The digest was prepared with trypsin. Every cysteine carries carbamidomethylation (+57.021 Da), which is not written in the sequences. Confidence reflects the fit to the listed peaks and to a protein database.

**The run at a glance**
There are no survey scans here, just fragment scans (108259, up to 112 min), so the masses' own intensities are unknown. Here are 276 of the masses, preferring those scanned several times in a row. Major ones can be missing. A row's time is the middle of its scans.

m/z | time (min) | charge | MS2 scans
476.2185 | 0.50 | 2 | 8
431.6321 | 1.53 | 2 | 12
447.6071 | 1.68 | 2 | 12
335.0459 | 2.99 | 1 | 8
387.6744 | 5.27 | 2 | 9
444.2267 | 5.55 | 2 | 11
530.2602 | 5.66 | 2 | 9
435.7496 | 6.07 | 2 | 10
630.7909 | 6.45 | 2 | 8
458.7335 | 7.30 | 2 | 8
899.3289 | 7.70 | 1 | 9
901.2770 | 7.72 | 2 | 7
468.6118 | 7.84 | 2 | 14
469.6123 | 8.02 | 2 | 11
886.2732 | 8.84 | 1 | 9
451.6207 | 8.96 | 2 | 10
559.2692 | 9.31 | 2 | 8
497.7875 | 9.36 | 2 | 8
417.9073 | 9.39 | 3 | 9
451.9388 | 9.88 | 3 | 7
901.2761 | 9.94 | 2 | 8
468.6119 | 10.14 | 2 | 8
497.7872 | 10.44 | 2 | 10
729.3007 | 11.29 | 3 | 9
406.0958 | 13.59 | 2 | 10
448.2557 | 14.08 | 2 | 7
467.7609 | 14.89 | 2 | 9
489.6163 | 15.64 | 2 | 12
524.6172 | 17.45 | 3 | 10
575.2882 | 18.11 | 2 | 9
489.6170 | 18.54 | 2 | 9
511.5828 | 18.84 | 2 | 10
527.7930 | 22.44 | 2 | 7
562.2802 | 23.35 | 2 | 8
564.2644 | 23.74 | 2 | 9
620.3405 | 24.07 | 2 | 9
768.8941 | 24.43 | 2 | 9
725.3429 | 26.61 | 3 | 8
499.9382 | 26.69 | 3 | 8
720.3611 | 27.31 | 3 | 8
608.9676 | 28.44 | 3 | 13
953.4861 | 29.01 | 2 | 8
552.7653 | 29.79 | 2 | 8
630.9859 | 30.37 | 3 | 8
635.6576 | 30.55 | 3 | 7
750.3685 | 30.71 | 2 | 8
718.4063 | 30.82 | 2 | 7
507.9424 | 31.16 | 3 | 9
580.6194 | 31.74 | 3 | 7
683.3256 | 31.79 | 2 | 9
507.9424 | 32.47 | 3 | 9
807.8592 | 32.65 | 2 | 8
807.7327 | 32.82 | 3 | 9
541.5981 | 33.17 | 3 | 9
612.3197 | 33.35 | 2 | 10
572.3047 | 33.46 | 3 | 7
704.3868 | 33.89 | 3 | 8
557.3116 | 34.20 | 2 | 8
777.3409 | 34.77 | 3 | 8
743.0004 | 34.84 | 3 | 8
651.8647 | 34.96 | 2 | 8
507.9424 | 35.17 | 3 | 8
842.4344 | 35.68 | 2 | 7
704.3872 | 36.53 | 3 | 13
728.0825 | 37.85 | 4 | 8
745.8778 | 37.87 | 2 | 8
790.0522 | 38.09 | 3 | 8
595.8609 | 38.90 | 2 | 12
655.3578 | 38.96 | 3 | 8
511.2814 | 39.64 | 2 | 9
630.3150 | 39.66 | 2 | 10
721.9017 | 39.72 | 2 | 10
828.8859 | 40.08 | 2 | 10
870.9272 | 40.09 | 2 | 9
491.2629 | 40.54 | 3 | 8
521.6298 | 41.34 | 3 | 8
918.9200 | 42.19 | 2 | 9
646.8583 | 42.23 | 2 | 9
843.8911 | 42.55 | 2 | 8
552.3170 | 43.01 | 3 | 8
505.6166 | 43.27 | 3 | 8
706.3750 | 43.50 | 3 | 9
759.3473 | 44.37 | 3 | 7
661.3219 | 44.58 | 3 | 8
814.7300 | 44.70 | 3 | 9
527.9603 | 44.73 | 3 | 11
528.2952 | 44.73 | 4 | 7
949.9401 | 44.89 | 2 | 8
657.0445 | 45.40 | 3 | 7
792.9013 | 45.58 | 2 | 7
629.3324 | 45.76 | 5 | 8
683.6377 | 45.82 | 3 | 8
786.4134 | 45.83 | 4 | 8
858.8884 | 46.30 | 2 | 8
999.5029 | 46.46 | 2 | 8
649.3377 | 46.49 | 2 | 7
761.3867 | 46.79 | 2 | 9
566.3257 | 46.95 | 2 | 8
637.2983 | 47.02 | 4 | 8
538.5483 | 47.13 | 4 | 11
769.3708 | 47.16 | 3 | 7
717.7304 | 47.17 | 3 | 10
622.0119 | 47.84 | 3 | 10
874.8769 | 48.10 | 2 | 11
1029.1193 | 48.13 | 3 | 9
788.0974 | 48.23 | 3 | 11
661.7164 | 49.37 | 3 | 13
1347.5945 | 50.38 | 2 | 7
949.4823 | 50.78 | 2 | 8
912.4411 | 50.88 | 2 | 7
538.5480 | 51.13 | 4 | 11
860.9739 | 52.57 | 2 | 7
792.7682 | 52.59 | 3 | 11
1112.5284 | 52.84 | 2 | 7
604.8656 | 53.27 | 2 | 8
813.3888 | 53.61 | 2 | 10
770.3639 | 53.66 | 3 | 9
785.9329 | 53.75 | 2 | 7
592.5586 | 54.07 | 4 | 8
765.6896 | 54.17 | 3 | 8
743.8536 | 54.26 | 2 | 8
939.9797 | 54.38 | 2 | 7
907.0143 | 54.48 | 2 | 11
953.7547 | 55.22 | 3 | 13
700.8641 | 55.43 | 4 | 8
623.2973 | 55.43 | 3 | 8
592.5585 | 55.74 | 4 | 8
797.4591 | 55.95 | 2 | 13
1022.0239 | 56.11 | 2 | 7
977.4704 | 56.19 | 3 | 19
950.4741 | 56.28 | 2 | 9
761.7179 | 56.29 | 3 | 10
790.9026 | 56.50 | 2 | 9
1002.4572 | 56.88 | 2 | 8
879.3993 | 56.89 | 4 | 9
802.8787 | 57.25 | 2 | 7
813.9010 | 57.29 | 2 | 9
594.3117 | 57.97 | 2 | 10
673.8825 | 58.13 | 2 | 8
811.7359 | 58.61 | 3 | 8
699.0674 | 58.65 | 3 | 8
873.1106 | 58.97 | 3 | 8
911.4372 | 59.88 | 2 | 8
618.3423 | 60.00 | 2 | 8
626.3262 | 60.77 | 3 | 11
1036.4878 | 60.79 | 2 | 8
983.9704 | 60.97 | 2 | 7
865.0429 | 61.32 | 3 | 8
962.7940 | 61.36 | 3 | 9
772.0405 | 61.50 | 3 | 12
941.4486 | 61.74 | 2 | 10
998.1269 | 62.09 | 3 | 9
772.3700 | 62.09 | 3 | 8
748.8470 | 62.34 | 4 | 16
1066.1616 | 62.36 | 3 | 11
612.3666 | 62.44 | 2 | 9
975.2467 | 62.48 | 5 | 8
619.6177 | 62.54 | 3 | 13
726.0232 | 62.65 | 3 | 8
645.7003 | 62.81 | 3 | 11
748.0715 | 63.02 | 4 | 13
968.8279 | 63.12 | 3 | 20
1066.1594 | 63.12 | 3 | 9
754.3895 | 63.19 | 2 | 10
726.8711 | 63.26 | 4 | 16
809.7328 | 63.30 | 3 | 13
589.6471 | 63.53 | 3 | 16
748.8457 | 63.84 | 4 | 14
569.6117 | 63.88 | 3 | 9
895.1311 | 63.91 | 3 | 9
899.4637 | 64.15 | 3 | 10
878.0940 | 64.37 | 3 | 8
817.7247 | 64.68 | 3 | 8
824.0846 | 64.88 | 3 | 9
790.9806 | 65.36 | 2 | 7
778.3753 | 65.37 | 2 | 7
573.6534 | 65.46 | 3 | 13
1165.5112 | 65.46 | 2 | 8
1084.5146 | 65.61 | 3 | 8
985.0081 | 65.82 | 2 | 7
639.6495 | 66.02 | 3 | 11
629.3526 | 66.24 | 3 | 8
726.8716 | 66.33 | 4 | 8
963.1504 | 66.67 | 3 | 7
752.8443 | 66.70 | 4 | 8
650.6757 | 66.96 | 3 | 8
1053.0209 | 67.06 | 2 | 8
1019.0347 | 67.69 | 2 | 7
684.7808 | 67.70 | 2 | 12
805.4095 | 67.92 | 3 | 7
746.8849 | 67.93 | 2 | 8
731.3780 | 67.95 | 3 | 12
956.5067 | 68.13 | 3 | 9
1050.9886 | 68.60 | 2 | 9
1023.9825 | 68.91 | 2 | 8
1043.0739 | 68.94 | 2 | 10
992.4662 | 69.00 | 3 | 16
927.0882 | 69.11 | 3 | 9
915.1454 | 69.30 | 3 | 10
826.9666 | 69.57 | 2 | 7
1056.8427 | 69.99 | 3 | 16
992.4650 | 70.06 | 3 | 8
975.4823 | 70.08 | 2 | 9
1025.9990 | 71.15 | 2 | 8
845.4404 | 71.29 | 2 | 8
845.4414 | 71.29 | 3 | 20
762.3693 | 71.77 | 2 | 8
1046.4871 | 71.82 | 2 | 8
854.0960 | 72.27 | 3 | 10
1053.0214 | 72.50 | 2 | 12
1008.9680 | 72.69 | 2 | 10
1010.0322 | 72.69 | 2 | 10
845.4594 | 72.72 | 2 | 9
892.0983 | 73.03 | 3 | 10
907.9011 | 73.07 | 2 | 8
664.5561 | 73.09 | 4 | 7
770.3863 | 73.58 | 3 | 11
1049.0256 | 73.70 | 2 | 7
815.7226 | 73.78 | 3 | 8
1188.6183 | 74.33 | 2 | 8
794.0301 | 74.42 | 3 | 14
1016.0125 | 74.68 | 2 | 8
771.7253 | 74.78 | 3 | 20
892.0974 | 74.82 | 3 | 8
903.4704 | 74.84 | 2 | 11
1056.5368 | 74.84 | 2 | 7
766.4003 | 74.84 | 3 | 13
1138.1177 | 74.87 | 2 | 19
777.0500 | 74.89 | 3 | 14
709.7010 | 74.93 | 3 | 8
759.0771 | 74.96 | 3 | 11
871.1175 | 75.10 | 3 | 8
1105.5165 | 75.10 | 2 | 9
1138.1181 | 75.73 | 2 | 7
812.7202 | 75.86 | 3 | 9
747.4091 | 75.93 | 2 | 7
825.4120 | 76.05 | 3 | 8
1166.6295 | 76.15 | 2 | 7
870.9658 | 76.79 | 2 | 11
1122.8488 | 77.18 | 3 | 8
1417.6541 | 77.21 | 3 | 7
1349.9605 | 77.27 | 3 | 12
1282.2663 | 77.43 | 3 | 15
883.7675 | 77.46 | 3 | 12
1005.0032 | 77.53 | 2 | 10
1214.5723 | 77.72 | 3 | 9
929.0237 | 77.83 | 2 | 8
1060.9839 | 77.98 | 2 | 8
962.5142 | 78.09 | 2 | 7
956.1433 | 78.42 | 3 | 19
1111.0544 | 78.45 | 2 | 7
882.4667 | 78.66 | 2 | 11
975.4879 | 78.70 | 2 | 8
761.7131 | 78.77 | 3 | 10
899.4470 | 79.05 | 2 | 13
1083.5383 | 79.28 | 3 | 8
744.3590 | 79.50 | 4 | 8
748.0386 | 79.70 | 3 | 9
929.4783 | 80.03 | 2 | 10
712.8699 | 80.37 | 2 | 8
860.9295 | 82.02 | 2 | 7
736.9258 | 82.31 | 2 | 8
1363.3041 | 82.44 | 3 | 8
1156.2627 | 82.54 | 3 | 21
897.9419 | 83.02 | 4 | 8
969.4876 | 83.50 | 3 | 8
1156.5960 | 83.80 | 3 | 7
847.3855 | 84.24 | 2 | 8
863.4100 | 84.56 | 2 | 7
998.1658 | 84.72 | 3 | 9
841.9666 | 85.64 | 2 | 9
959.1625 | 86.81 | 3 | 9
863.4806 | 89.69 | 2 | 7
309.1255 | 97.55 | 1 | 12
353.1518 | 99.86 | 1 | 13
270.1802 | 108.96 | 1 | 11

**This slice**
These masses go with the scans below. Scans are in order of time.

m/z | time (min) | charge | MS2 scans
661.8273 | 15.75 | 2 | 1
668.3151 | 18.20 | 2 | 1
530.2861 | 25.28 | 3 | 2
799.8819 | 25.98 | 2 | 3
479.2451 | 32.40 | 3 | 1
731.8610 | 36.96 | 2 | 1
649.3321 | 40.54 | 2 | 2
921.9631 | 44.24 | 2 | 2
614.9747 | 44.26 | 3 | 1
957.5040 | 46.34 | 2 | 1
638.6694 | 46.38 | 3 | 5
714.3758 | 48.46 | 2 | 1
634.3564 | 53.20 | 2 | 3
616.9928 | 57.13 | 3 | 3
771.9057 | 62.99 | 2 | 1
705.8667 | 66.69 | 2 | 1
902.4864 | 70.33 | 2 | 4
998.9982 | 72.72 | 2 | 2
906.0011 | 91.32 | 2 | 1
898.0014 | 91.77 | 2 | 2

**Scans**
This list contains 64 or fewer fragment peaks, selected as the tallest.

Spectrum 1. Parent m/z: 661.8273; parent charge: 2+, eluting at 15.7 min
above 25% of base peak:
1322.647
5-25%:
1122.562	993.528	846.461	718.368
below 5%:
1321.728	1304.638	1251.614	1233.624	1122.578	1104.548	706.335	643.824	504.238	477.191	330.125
Ion assignments:
504.238  y4
718.368  y6
846.461  y7
993.528  y8
1122.578  y9
1251.614  y10
330.125  b3
477.191  b4
706.335  b6
1104.548  y9-18
1322.647  precursor
Best match: AEEFKTIEEAR 99%

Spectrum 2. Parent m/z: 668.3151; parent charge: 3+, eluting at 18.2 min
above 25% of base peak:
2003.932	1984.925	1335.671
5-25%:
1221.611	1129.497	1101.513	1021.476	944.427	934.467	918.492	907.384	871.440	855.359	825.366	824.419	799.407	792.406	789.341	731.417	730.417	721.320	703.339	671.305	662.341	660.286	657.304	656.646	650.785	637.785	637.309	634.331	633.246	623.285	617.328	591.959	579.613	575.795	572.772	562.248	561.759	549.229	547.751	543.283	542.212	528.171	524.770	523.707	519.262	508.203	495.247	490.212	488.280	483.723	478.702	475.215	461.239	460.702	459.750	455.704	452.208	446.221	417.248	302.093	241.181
Ion assignments: nothing assigned
Best match: no reliable match

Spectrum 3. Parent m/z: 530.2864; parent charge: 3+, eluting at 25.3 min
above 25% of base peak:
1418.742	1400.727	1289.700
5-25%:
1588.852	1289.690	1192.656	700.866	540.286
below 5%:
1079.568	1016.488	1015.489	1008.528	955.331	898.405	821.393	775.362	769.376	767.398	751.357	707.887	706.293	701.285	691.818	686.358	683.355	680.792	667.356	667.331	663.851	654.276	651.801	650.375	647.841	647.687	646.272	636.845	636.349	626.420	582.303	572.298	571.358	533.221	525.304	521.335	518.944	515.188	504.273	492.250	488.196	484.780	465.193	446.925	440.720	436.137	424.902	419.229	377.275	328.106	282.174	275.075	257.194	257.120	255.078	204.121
Ion assignments:
440.720  y7^2+
1008.528  y8
1079.568  y9
540.286  y9^2+
1192.656  y10
1289.700  y11
1418.742  y12
257.194  y2-18
636.349  y11-18^2+
636.845  y11-17^2+
1400.727  y12-18
700.866  y12-18^2+
1588.852  precursor
488.196  KDDE internal
Best match: GLEPLAKDDEFVKK 99%

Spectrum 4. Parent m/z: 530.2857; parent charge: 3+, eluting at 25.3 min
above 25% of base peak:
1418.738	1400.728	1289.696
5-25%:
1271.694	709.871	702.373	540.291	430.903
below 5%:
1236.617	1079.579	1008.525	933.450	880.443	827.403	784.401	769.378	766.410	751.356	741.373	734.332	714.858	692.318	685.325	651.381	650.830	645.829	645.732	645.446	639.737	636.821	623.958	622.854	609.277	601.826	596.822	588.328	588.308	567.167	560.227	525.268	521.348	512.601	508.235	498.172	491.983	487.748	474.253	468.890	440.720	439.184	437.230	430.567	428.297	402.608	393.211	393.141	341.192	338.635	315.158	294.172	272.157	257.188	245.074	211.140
The same precursor as scan 3 and at about the same time. The peaks in common include scan 3's y7^2+, y8, y9, y9^2+, y11 and y12.
Ion assignments:
521.348  y4
880.443  y7
440.720  y7^2+
1008.525  y8
1079.579  y9
540.291  y9^2+
596.822  y10^2+
1289.696  y11
1418.738  y12
709.871  y12^2+
766.410  y13^2+
588.328  y10-17^2+
1271.694  y11-18
1400.728  y12-18
272.157  a3
211.140  PL internal
245.074  DE internal
Best match: GLEPLAKDDEFVKK 99%

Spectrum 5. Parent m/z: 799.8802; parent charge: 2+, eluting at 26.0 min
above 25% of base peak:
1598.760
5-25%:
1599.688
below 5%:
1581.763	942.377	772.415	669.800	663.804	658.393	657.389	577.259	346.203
Ion assignments:
346.203  y4
657.389  y7
772.415  y8
577.259  b5
942.377  b8
1598.760  precursor
Best match: KAFDDSYDTPIAAGK 90%

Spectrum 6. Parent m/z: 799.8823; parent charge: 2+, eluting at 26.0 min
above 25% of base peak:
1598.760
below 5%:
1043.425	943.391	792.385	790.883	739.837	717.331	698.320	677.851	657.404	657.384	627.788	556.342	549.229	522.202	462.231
Ion assignments:
556.342  y6
657.384  y7
462.231  b4
1043.425  b9
698.320  b13^2+
790.883  precursor-18^2+
1598.760  precursor
Best match: KAFDDSYDTPIAAGK 90%

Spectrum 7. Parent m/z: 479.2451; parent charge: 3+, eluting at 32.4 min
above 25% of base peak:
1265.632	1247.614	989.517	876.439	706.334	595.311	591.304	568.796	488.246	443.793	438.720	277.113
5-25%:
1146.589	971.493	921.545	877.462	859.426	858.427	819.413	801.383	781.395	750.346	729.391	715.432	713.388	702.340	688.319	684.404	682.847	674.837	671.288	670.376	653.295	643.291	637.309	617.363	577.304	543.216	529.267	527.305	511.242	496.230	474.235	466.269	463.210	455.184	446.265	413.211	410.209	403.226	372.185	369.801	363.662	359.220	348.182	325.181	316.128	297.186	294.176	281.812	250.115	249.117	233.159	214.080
Ion assignments:
348.182  y3
463.210  y4
591.304  y5
706.334  y6
819.413  y7
410.209  y7^2+
876.439  y8
438.720  y8^2+
989.517  y9
568.796  y10^2+
1265.632  y11
682.847  y12^2+
688.319  y6-18
858.427  y8-18
971.493  y9-18
1247.614  y11-18
Best match: AVEFLGLDKDNSK 99%

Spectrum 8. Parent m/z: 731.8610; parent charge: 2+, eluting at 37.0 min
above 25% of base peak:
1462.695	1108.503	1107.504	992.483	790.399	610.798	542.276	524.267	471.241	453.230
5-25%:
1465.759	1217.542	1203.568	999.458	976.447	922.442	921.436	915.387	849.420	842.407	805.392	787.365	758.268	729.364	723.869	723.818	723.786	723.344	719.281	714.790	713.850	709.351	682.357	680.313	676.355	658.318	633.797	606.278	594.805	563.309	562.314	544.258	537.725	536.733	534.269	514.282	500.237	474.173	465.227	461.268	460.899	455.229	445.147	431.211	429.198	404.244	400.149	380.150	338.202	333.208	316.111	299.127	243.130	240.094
Ion assignments:
333.208  y3
404.244  y4
461.268  y5
562.314  y6
676.355  y7
790.399  y8
921.436  y9
992.483  y10
1107.504  y11
610.798  y12^2+
243.130  b2
471.241  b4
542.276  b5
787.365  b7
1217.542  b12
1203.568  y12-17
338.202  b3-18
453.230  b4-18
524.267  b5-18
514.282  a5
723.344  precursor-17^2+
922.442  y9 iso1
1108.503  y11 iso1
Best match: ELLDAMNNTGASVK 99%

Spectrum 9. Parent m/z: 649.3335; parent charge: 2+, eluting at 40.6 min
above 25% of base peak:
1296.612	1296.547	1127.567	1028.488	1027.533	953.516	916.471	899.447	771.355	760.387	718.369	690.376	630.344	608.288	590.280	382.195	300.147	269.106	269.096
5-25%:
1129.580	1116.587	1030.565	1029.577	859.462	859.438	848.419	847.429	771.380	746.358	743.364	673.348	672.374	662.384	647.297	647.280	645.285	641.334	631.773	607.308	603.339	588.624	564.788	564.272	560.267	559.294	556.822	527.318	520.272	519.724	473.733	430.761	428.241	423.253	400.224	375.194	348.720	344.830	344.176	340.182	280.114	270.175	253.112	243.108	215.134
Ion assignments:
382.195  y3
608.288  y5
771.355  y6
899.447  y7
1028.488  y8
1127.567  y9
527.318  b5
690.376  b6
916.471  b8
1116.587  b10
590.280  y5-18
672.374  b6-18
673.348  b6-17
662.384  a6
520.272  VEKY internal
Best match: AVVEKYPELSY 99%

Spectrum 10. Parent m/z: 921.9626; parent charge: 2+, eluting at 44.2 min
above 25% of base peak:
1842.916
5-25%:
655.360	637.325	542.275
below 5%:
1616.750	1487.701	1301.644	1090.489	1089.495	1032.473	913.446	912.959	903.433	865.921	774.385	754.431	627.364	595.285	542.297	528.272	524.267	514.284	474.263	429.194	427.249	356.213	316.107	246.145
Ion assignments:
474.263  y4
637.325  y5
774.385  y6
903.433  y7
1032.473  y8
1089.495  y9
1301.644  y11
1487.701  y13
1616.750  y14
356.213  b3
427.249  b4
542.275  b5
655.360  b6
754.431  b7
524.267  b5-18
514.284  a5
627.364  a6
912.959  precursor-18^2+
913.446  precursor-17^2+
1842.916  precursor
429.194  LEAD internal
Best match: ILEADIVGEEHYEVAR 99%

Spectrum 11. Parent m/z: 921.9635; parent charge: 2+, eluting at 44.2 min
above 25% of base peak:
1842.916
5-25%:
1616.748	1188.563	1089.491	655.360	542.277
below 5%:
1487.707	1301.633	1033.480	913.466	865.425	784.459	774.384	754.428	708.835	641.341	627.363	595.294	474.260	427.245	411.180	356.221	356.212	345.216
The same precursor as scan 10 and at about the same time. Recurring here: scan 10's b6, b7, y4, y6, y9, y11, y13 and y14.
Ion assignments:
345.216  y3
474.260  y4
774.384  y6
1089.491  y9
1188.563  y10
1301.633  y11
708.835  y12^2+
1487.707  y13
1616.748  y14
865.425  y15^2+
356.221  b3
427.245  b4
542.277  b5
655.360  b6
754.428  b7
627.363  a6
913.466  precursor-17^2+
1842.916  precursor
Best match: ILEADIVGEEHYEVAR 99%

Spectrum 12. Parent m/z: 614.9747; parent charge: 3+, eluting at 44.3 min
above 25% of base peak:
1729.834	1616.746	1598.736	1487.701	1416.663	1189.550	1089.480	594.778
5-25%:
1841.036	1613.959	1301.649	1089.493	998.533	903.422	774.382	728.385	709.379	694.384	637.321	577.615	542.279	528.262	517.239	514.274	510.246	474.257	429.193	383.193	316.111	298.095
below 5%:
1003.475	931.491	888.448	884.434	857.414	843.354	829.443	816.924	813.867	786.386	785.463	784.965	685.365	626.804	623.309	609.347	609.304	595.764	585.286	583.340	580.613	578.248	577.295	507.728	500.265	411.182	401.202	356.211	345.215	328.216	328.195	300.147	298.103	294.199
Same neutral mass as scan 10, in a different charge state and at about the same time. The peaks in common include scan 10's y4, y5, y6, y7, y9, y11, y13 and y14.
Ion assignments:
345.215  y3
474.257  y4
637.321  y5
774.382  y6
903.422  y7
1089.493  y9
594.778  y10^2+
1301.649  y11
1416.663  y12
1487.701  y13
1616.746  y14
1729.834  y15
356.211  b3
542.279  b5
328.195  y3-17
507.728  y8-18^2+
1598.736  y14-18
328.216  a3
609.304  precursor-17^3+
298.103  EAD-18 internal
316.111  EAD internal
429.193  LEAD internal
Best match: ILEADIVGEEHYEVAR 99%

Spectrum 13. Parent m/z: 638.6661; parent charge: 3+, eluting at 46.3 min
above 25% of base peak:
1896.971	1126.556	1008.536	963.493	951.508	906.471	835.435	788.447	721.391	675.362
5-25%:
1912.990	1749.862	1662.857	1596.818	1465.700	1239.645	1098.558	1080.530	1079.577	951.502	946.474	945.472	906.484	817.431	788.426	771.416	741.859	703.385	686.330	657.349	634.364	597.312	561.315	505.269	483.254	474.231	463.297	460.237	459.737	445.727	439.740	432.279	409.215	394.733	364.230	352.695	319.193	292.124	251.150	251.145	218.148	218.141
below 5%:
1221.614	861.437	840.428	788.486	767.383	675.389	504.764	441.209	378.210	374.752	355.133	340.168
Ion assignments:
218.148  y2
319.193  y3
432.279  y4
561.315  y5
675.362  y6
788.447  y7
394.733  y7^2+
951.508  y8
1008.536  y9
504.764  y9^2+
1079.577  y10
597.312  y11^2+
251.150  b2
364.230  b3
463.297  b4
634.364  b7
721.391  b8
835.435  b9
906.484  b10
963.493  b11
1126.556  b12
1239.645  b13
741.859  b15^2+
657.349  y6-18
771.416  y7-17
767.383  y16-17^2+
703.385  b8-18
817.431  b9-18
409.215  b9-18^2+
945.472  b11-18
946.474  b11-17
1221.614  b13-18
1465.700  b15-17
840.428  b17-17^2+
1749.862  b18-18
1098.558  a12
Best match: IHIVGGGSNAGYLNELTAK 99%

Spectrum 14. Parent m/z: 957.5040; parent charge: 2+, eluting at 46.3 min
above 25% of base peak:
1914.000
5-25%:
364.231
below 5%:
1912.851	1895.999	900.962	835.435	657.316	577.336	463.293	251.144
Ion assignments:
900.962  y18^2+
364.231  b3
577.336  b6
835.435  b9
1914.000  precursor
Best match: IHIVGGGSNAGYLNELTAK 60%

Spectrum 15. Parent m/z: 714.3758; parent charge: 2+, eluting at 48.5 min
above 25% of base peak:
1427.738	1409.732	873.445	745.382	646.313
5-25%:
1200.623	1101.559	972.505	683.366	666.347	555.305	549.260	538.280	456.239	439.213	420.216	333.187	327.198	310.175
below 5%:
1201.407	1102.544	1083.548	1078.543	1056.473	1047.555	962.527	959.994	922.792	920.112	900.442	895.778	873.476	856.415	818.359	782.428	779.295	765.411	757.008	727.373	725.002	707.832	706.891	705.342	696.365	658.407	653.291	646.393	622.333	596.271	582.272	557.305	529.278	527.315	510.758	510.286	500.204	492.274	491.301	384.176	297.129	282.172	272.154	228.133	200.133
Ion assignments:
333.187  y2
420.216  y3
549.260  y4
646.313  y5
745.382  y6
873.445  y7
972.505  y8
1101.559  y9
1200.623  y10
228.133  b2
327.198  b3
456.239  b4
555.305  b5
683.366  b6
782.428  b7
727.373  y6-18
856.415  y7-17
1083.548  y9-18
310.175  b3-17
439.213  b4-17
538.280  b5-17
666.347  b6-17
765.411  b7-17
1078.543  b10-17
527.315  a5
1427.738  precursor
Best match: QVVEVQVPESWK 99%

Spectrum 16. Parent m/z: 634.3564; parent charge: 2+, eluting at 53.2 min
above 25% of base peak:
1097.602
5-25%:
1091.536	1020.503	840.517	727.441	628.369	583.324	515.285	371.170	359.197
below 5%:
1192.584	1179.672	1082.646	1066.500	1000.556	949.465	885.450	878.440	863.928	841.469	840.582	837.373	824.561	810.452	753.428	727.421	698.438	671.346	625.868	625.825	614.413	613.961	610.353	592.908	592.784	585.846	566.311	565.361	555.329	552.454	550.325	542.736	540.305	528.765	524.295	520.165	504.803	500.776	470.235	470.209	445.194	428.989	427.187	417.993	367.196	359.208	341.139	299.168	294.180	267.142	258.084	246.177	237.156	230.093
Ion assignments: nothing assigned
Best match: none found

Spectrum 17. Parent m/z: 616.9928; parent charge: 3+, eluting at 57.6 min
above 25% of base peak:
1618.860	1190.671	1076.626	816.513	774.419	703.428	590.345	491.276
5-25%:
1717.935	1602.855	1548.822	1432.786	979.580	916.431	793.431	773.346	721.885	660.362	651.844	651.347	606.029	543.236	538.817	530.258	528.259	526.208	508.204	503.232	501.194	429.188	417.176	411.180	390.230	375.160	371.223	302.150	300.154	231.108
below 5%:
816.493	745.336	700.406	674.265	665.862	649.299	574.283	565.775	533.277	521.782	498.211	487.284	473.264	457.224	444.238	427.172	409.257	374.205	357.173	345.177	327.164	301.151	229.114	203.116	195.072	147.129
Ion assignments:
390.230  y3
491.276  y4
590.345  y5
703.428  y6
816.513  y7
979.580  y8
1076.626  y9
538.817  y9^2+
1190.671  y10
660.362  y11^2+
1432.786  y12
774.419  y13^2+
1618.860  y14
1717.935  y15
302.150  b3
417.176  b4
530.258  b5
773.346  b7
473.264  y4-18
651.347  y11-18^2+
651.844  y11-17^2+
300.154  ADL internal
327.164  TDK-18 internal
345.177  TDK internal
357.173  LEN internal
374.205  PYI internal
375.160  NPY internal
487.284  PYIL internal
Best match: MVADLENPYILVTDKK 99%

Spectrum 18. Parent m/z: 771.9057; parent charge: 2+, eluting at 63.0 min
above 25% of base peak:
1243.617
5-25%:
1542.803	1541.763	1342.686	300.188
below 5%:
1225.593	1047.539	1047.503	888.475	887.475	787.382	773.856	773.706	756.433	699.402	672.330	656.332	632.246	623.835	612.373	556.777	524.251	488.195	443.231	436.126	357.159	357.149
Ion assignments:
612.373  y5
699.402  y6
756.433  y7
887.475  y8
1047.503  y9
524.251  y9^2+
1243.617  y11
1342.686  y12
300.188  b3
656.332  b6
787.382  b7
1225.593  y11-18
1542.803  precursor
357.159  PVC internal
436.126  CMGS internal
488.195  PVCM internal
632.246  PVCMGS internal
Best match: SIVPVCMGSPINLR 99%

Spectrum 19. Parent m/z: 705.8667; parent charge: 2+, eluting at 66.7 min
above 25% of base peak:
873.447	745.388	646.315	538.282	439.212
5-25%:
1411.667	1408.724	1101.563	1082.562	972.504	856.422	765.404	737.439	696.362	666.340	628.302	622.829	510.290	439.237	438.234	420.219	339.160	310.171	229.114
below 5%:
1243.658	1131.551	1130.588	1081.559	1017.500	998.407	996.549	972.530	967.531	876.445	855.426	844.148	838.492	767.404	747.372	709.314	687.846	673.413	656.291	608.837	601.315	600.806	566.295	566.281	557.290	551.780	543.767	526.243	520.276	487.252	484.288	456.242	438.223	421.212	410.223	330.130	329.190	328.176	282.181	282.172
Compared with scan 15, this peptide measures about 17.02 Da lighter. The peaks in common include scan 15's y3, y5, y6, y7, y8 and y9. Moved by the same mass: scan 15's b3 to 310.171, b4 to 439.212, b5 to 538.282, b6 to 666.340, b7 to 765.404.
Ion assignments:
420.219  y3
646.315  y5
745.388  y6
873.447  y7
972.504  y8
1101.563  y9
600.806  y10^2+
310.171  b3
439.212  b4
538.282  b5
666.340  b6
765.404  b7
628.302  y5-18
855.426  y7-18
856.422  y7-17
421.212  b4-18
520.276  b5-18
282.181  a3
510.290  a5
456.242  VEVQ internal
Best match: (pyro)-QVVEVQVPESWK 99%

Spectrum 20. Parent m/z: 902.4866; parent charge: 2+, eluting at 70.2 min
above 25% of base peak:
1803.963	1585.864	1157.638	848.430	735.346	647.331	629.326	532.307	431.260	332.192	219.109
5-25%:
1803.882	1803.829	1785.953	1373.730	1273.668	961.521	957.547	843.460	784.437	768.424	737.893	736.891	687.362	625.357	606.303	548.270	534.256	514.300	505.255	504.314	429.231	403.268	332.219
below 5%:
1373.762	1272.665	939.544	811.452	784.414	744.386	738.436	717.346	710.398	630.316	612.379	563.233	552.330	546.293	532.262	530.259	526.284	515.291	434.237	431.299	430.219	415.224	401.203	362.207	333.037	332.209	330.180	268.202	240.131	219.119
Ion assignments:
505.255  y5
606.303  y6
735.346  y7
848.430  y8
961.521  y9
1157.638  y11
1272.665  y12
1373.730  y13
687.362  y13^2+
736.891  y14^2+
1585.864  y15
219.109  b2
332.192  b3
431.260  b4
532.307  b5
647.331  b6
744.386  b7
843.460  b8
430.219  y4-18
717.346  y7-18
784.437  y15-18^2+
514.300  b5-18
629.326  b6-18
403.268  a4
504.314  a5
1803.963  precursor
401.203  LETG internal
429.231  IVTD internal
Best match: AFIVTDPVLLETGTAEK 99%

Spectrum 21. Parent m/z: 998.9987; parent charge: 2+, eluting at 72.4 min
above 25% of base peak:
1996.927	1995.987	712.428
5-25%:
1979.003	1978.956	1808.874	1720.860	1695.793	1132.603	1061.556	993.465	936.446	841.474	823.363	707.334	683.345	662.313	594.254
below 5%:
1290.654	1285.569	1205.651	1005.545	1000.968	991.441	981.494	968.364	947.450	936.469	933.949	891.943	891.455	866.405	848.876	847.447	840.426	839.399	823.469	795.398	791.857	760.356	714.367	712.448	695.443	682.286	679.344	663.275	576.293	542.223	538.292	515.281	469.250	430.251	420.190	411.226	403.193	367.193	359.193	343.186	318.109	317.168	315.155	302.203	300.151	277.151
Ion assignments:
302.203  y3
712.428  y7
841.474  y8
1061.556  y10
1132.603  y11
1290.654  y13
795.398  y16^2+
1720.860  y17
277.151  b2
594.254  b5
707.334  b6
936.446  b9
993.465  b10
1285.569  b12
1695.793  b16
1808.874  b17
823.469  y8-18
839.399  b16-18^2+
679.344  a6
300.151  DAI internal
318.109  MDA internal
Best match: YIMDAISAAGYEPGKQIGI 99%

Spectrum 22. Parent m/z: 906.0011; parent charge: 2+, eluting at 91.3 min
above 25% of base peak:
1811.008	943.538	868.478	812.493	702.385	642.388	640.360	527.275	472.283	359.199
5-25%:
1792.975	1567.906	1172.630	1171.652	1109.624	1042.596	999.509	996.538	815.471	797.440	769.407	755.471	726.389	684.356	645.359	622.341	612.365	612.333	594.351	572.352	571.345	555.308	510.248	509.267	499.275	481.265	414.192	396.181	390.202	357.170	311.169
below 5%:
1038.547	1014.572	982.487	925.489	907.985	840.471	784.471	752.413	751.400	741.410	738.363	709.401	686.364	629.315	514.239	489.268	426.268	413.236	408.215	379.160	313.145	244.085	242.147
Ion assignments:
359.199  y3
472.283  y4
571.345  y5
642.388  y6
755.471  y7
812.493  y8
943.538  y9
1042.596  y10
1171.652  y11
1567.906  y15
784.471  y15^2+
357.170  b3
414.192  b4
527.275  b5
640.360  b6
769.407  b7
868.478  b8
999.509  b9
396.181  b4-18
509.267  b5-18
510.248  b5-17
622.341  b6-18
751.400  b7-18
982.487  b9-17
612.365  a6
741.410  a7
840.471  a8
242.147  GLA internal
413.236  GLIE internal
Best match: ENIGLIEVMGLAVLP(ox)AR 98%

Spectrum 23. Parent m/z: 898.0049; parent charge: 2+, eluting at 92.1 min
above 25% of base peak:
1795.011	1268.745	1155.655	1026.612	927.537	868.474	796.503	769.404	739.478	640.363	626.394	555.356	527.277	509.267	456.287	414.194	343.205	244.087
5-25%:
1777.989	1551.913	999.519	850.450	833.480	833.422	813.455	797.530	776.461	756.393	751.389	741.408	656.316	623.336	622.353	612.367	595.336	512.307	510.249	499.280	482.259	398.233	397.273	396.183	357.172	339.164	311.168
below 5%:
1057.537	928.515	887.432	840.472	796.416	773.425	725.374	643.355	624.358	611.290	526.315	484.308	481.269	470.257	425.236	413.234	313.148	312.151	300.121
Against scan 22, this peptide measures about 15.99 Da lighter. Shared peaks include scan 22's b3, b4, b5, b6, b7, b8 and b9. Shifted by that mass: scan 22's y3 to 343.205, y4 to 456.287, y5 to 555.356, y6 to 626.394, y7 to 739.478.
Ion assignments:
343.205  y3
456.287  y4
555.356  y5
626.394  y6
739.478  y7
796.503  y8
927.537  y9
1026.612  y10
1155.655  y11
1268.745  y12
1551.913  y15
776.461  y15^2+
833.480  y16^2+
244.087  b2
357.172  b3
414.194  b4
527.277  b5
640.363  b6
769.404  b7
868.474  b8
999.519  b9
339.164  b3-18
396.183  b4-18
509.267  b5-18
510.249  b5-17
622.353  b6-18
623.336  b6-17
751.389  b7-18
850.450  b8-18
499.280  a5
612.367  a6
741.408  a7
840.472  a8
1795.011  precursor
413.234  GLIE internal
Best match: ENIGLIEVMGLAVLPAR 99%

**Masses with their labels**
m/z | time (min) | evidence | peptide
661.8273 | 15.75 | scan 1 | AEEFKTIEEAR
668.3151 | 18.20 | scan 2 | unknown
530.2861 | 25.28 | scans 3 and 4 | GLEPLAKDDEFVKK
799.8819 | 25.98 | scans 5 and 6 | KAFDDSYDTPIAAGK
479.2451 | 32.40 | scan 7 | AVEFLGLDKDNSK
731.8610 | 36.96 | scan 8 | ELLDAMNNTGASVK
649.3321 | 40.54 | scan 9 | AVVEKYPELSY
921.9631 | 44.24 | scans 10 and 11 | ILEADIVGEEHYEVAR
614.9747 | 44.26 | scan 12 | ILEADIVGEEHYEVAR
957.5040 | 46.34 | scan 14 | IHIVGGGSNAGYLNELTAK (uncertain)
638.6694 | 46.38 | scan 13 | IHIVGGGSNAGYLNELTAK
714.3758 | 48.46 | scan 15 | QVVEVQVPESWK
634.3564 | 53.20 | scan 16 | unknown
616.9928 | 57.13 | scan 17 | MVADLENPYILVTDKK
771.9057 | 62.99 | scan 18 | SIVPVCMGSPINLR
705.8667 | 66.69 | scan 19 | (pyro)-QVVEVQVPESWK
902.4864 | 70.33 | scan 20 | AFIVTDPVLLETGTAEK
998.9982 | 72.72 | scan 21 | YIMDAISAAGYEPGKQIGI
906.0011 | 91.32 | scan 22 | ENIGLIEVMGLAVLP(ox)AR
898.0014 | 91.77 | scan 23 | ENIGLIEVMGLAVLPAR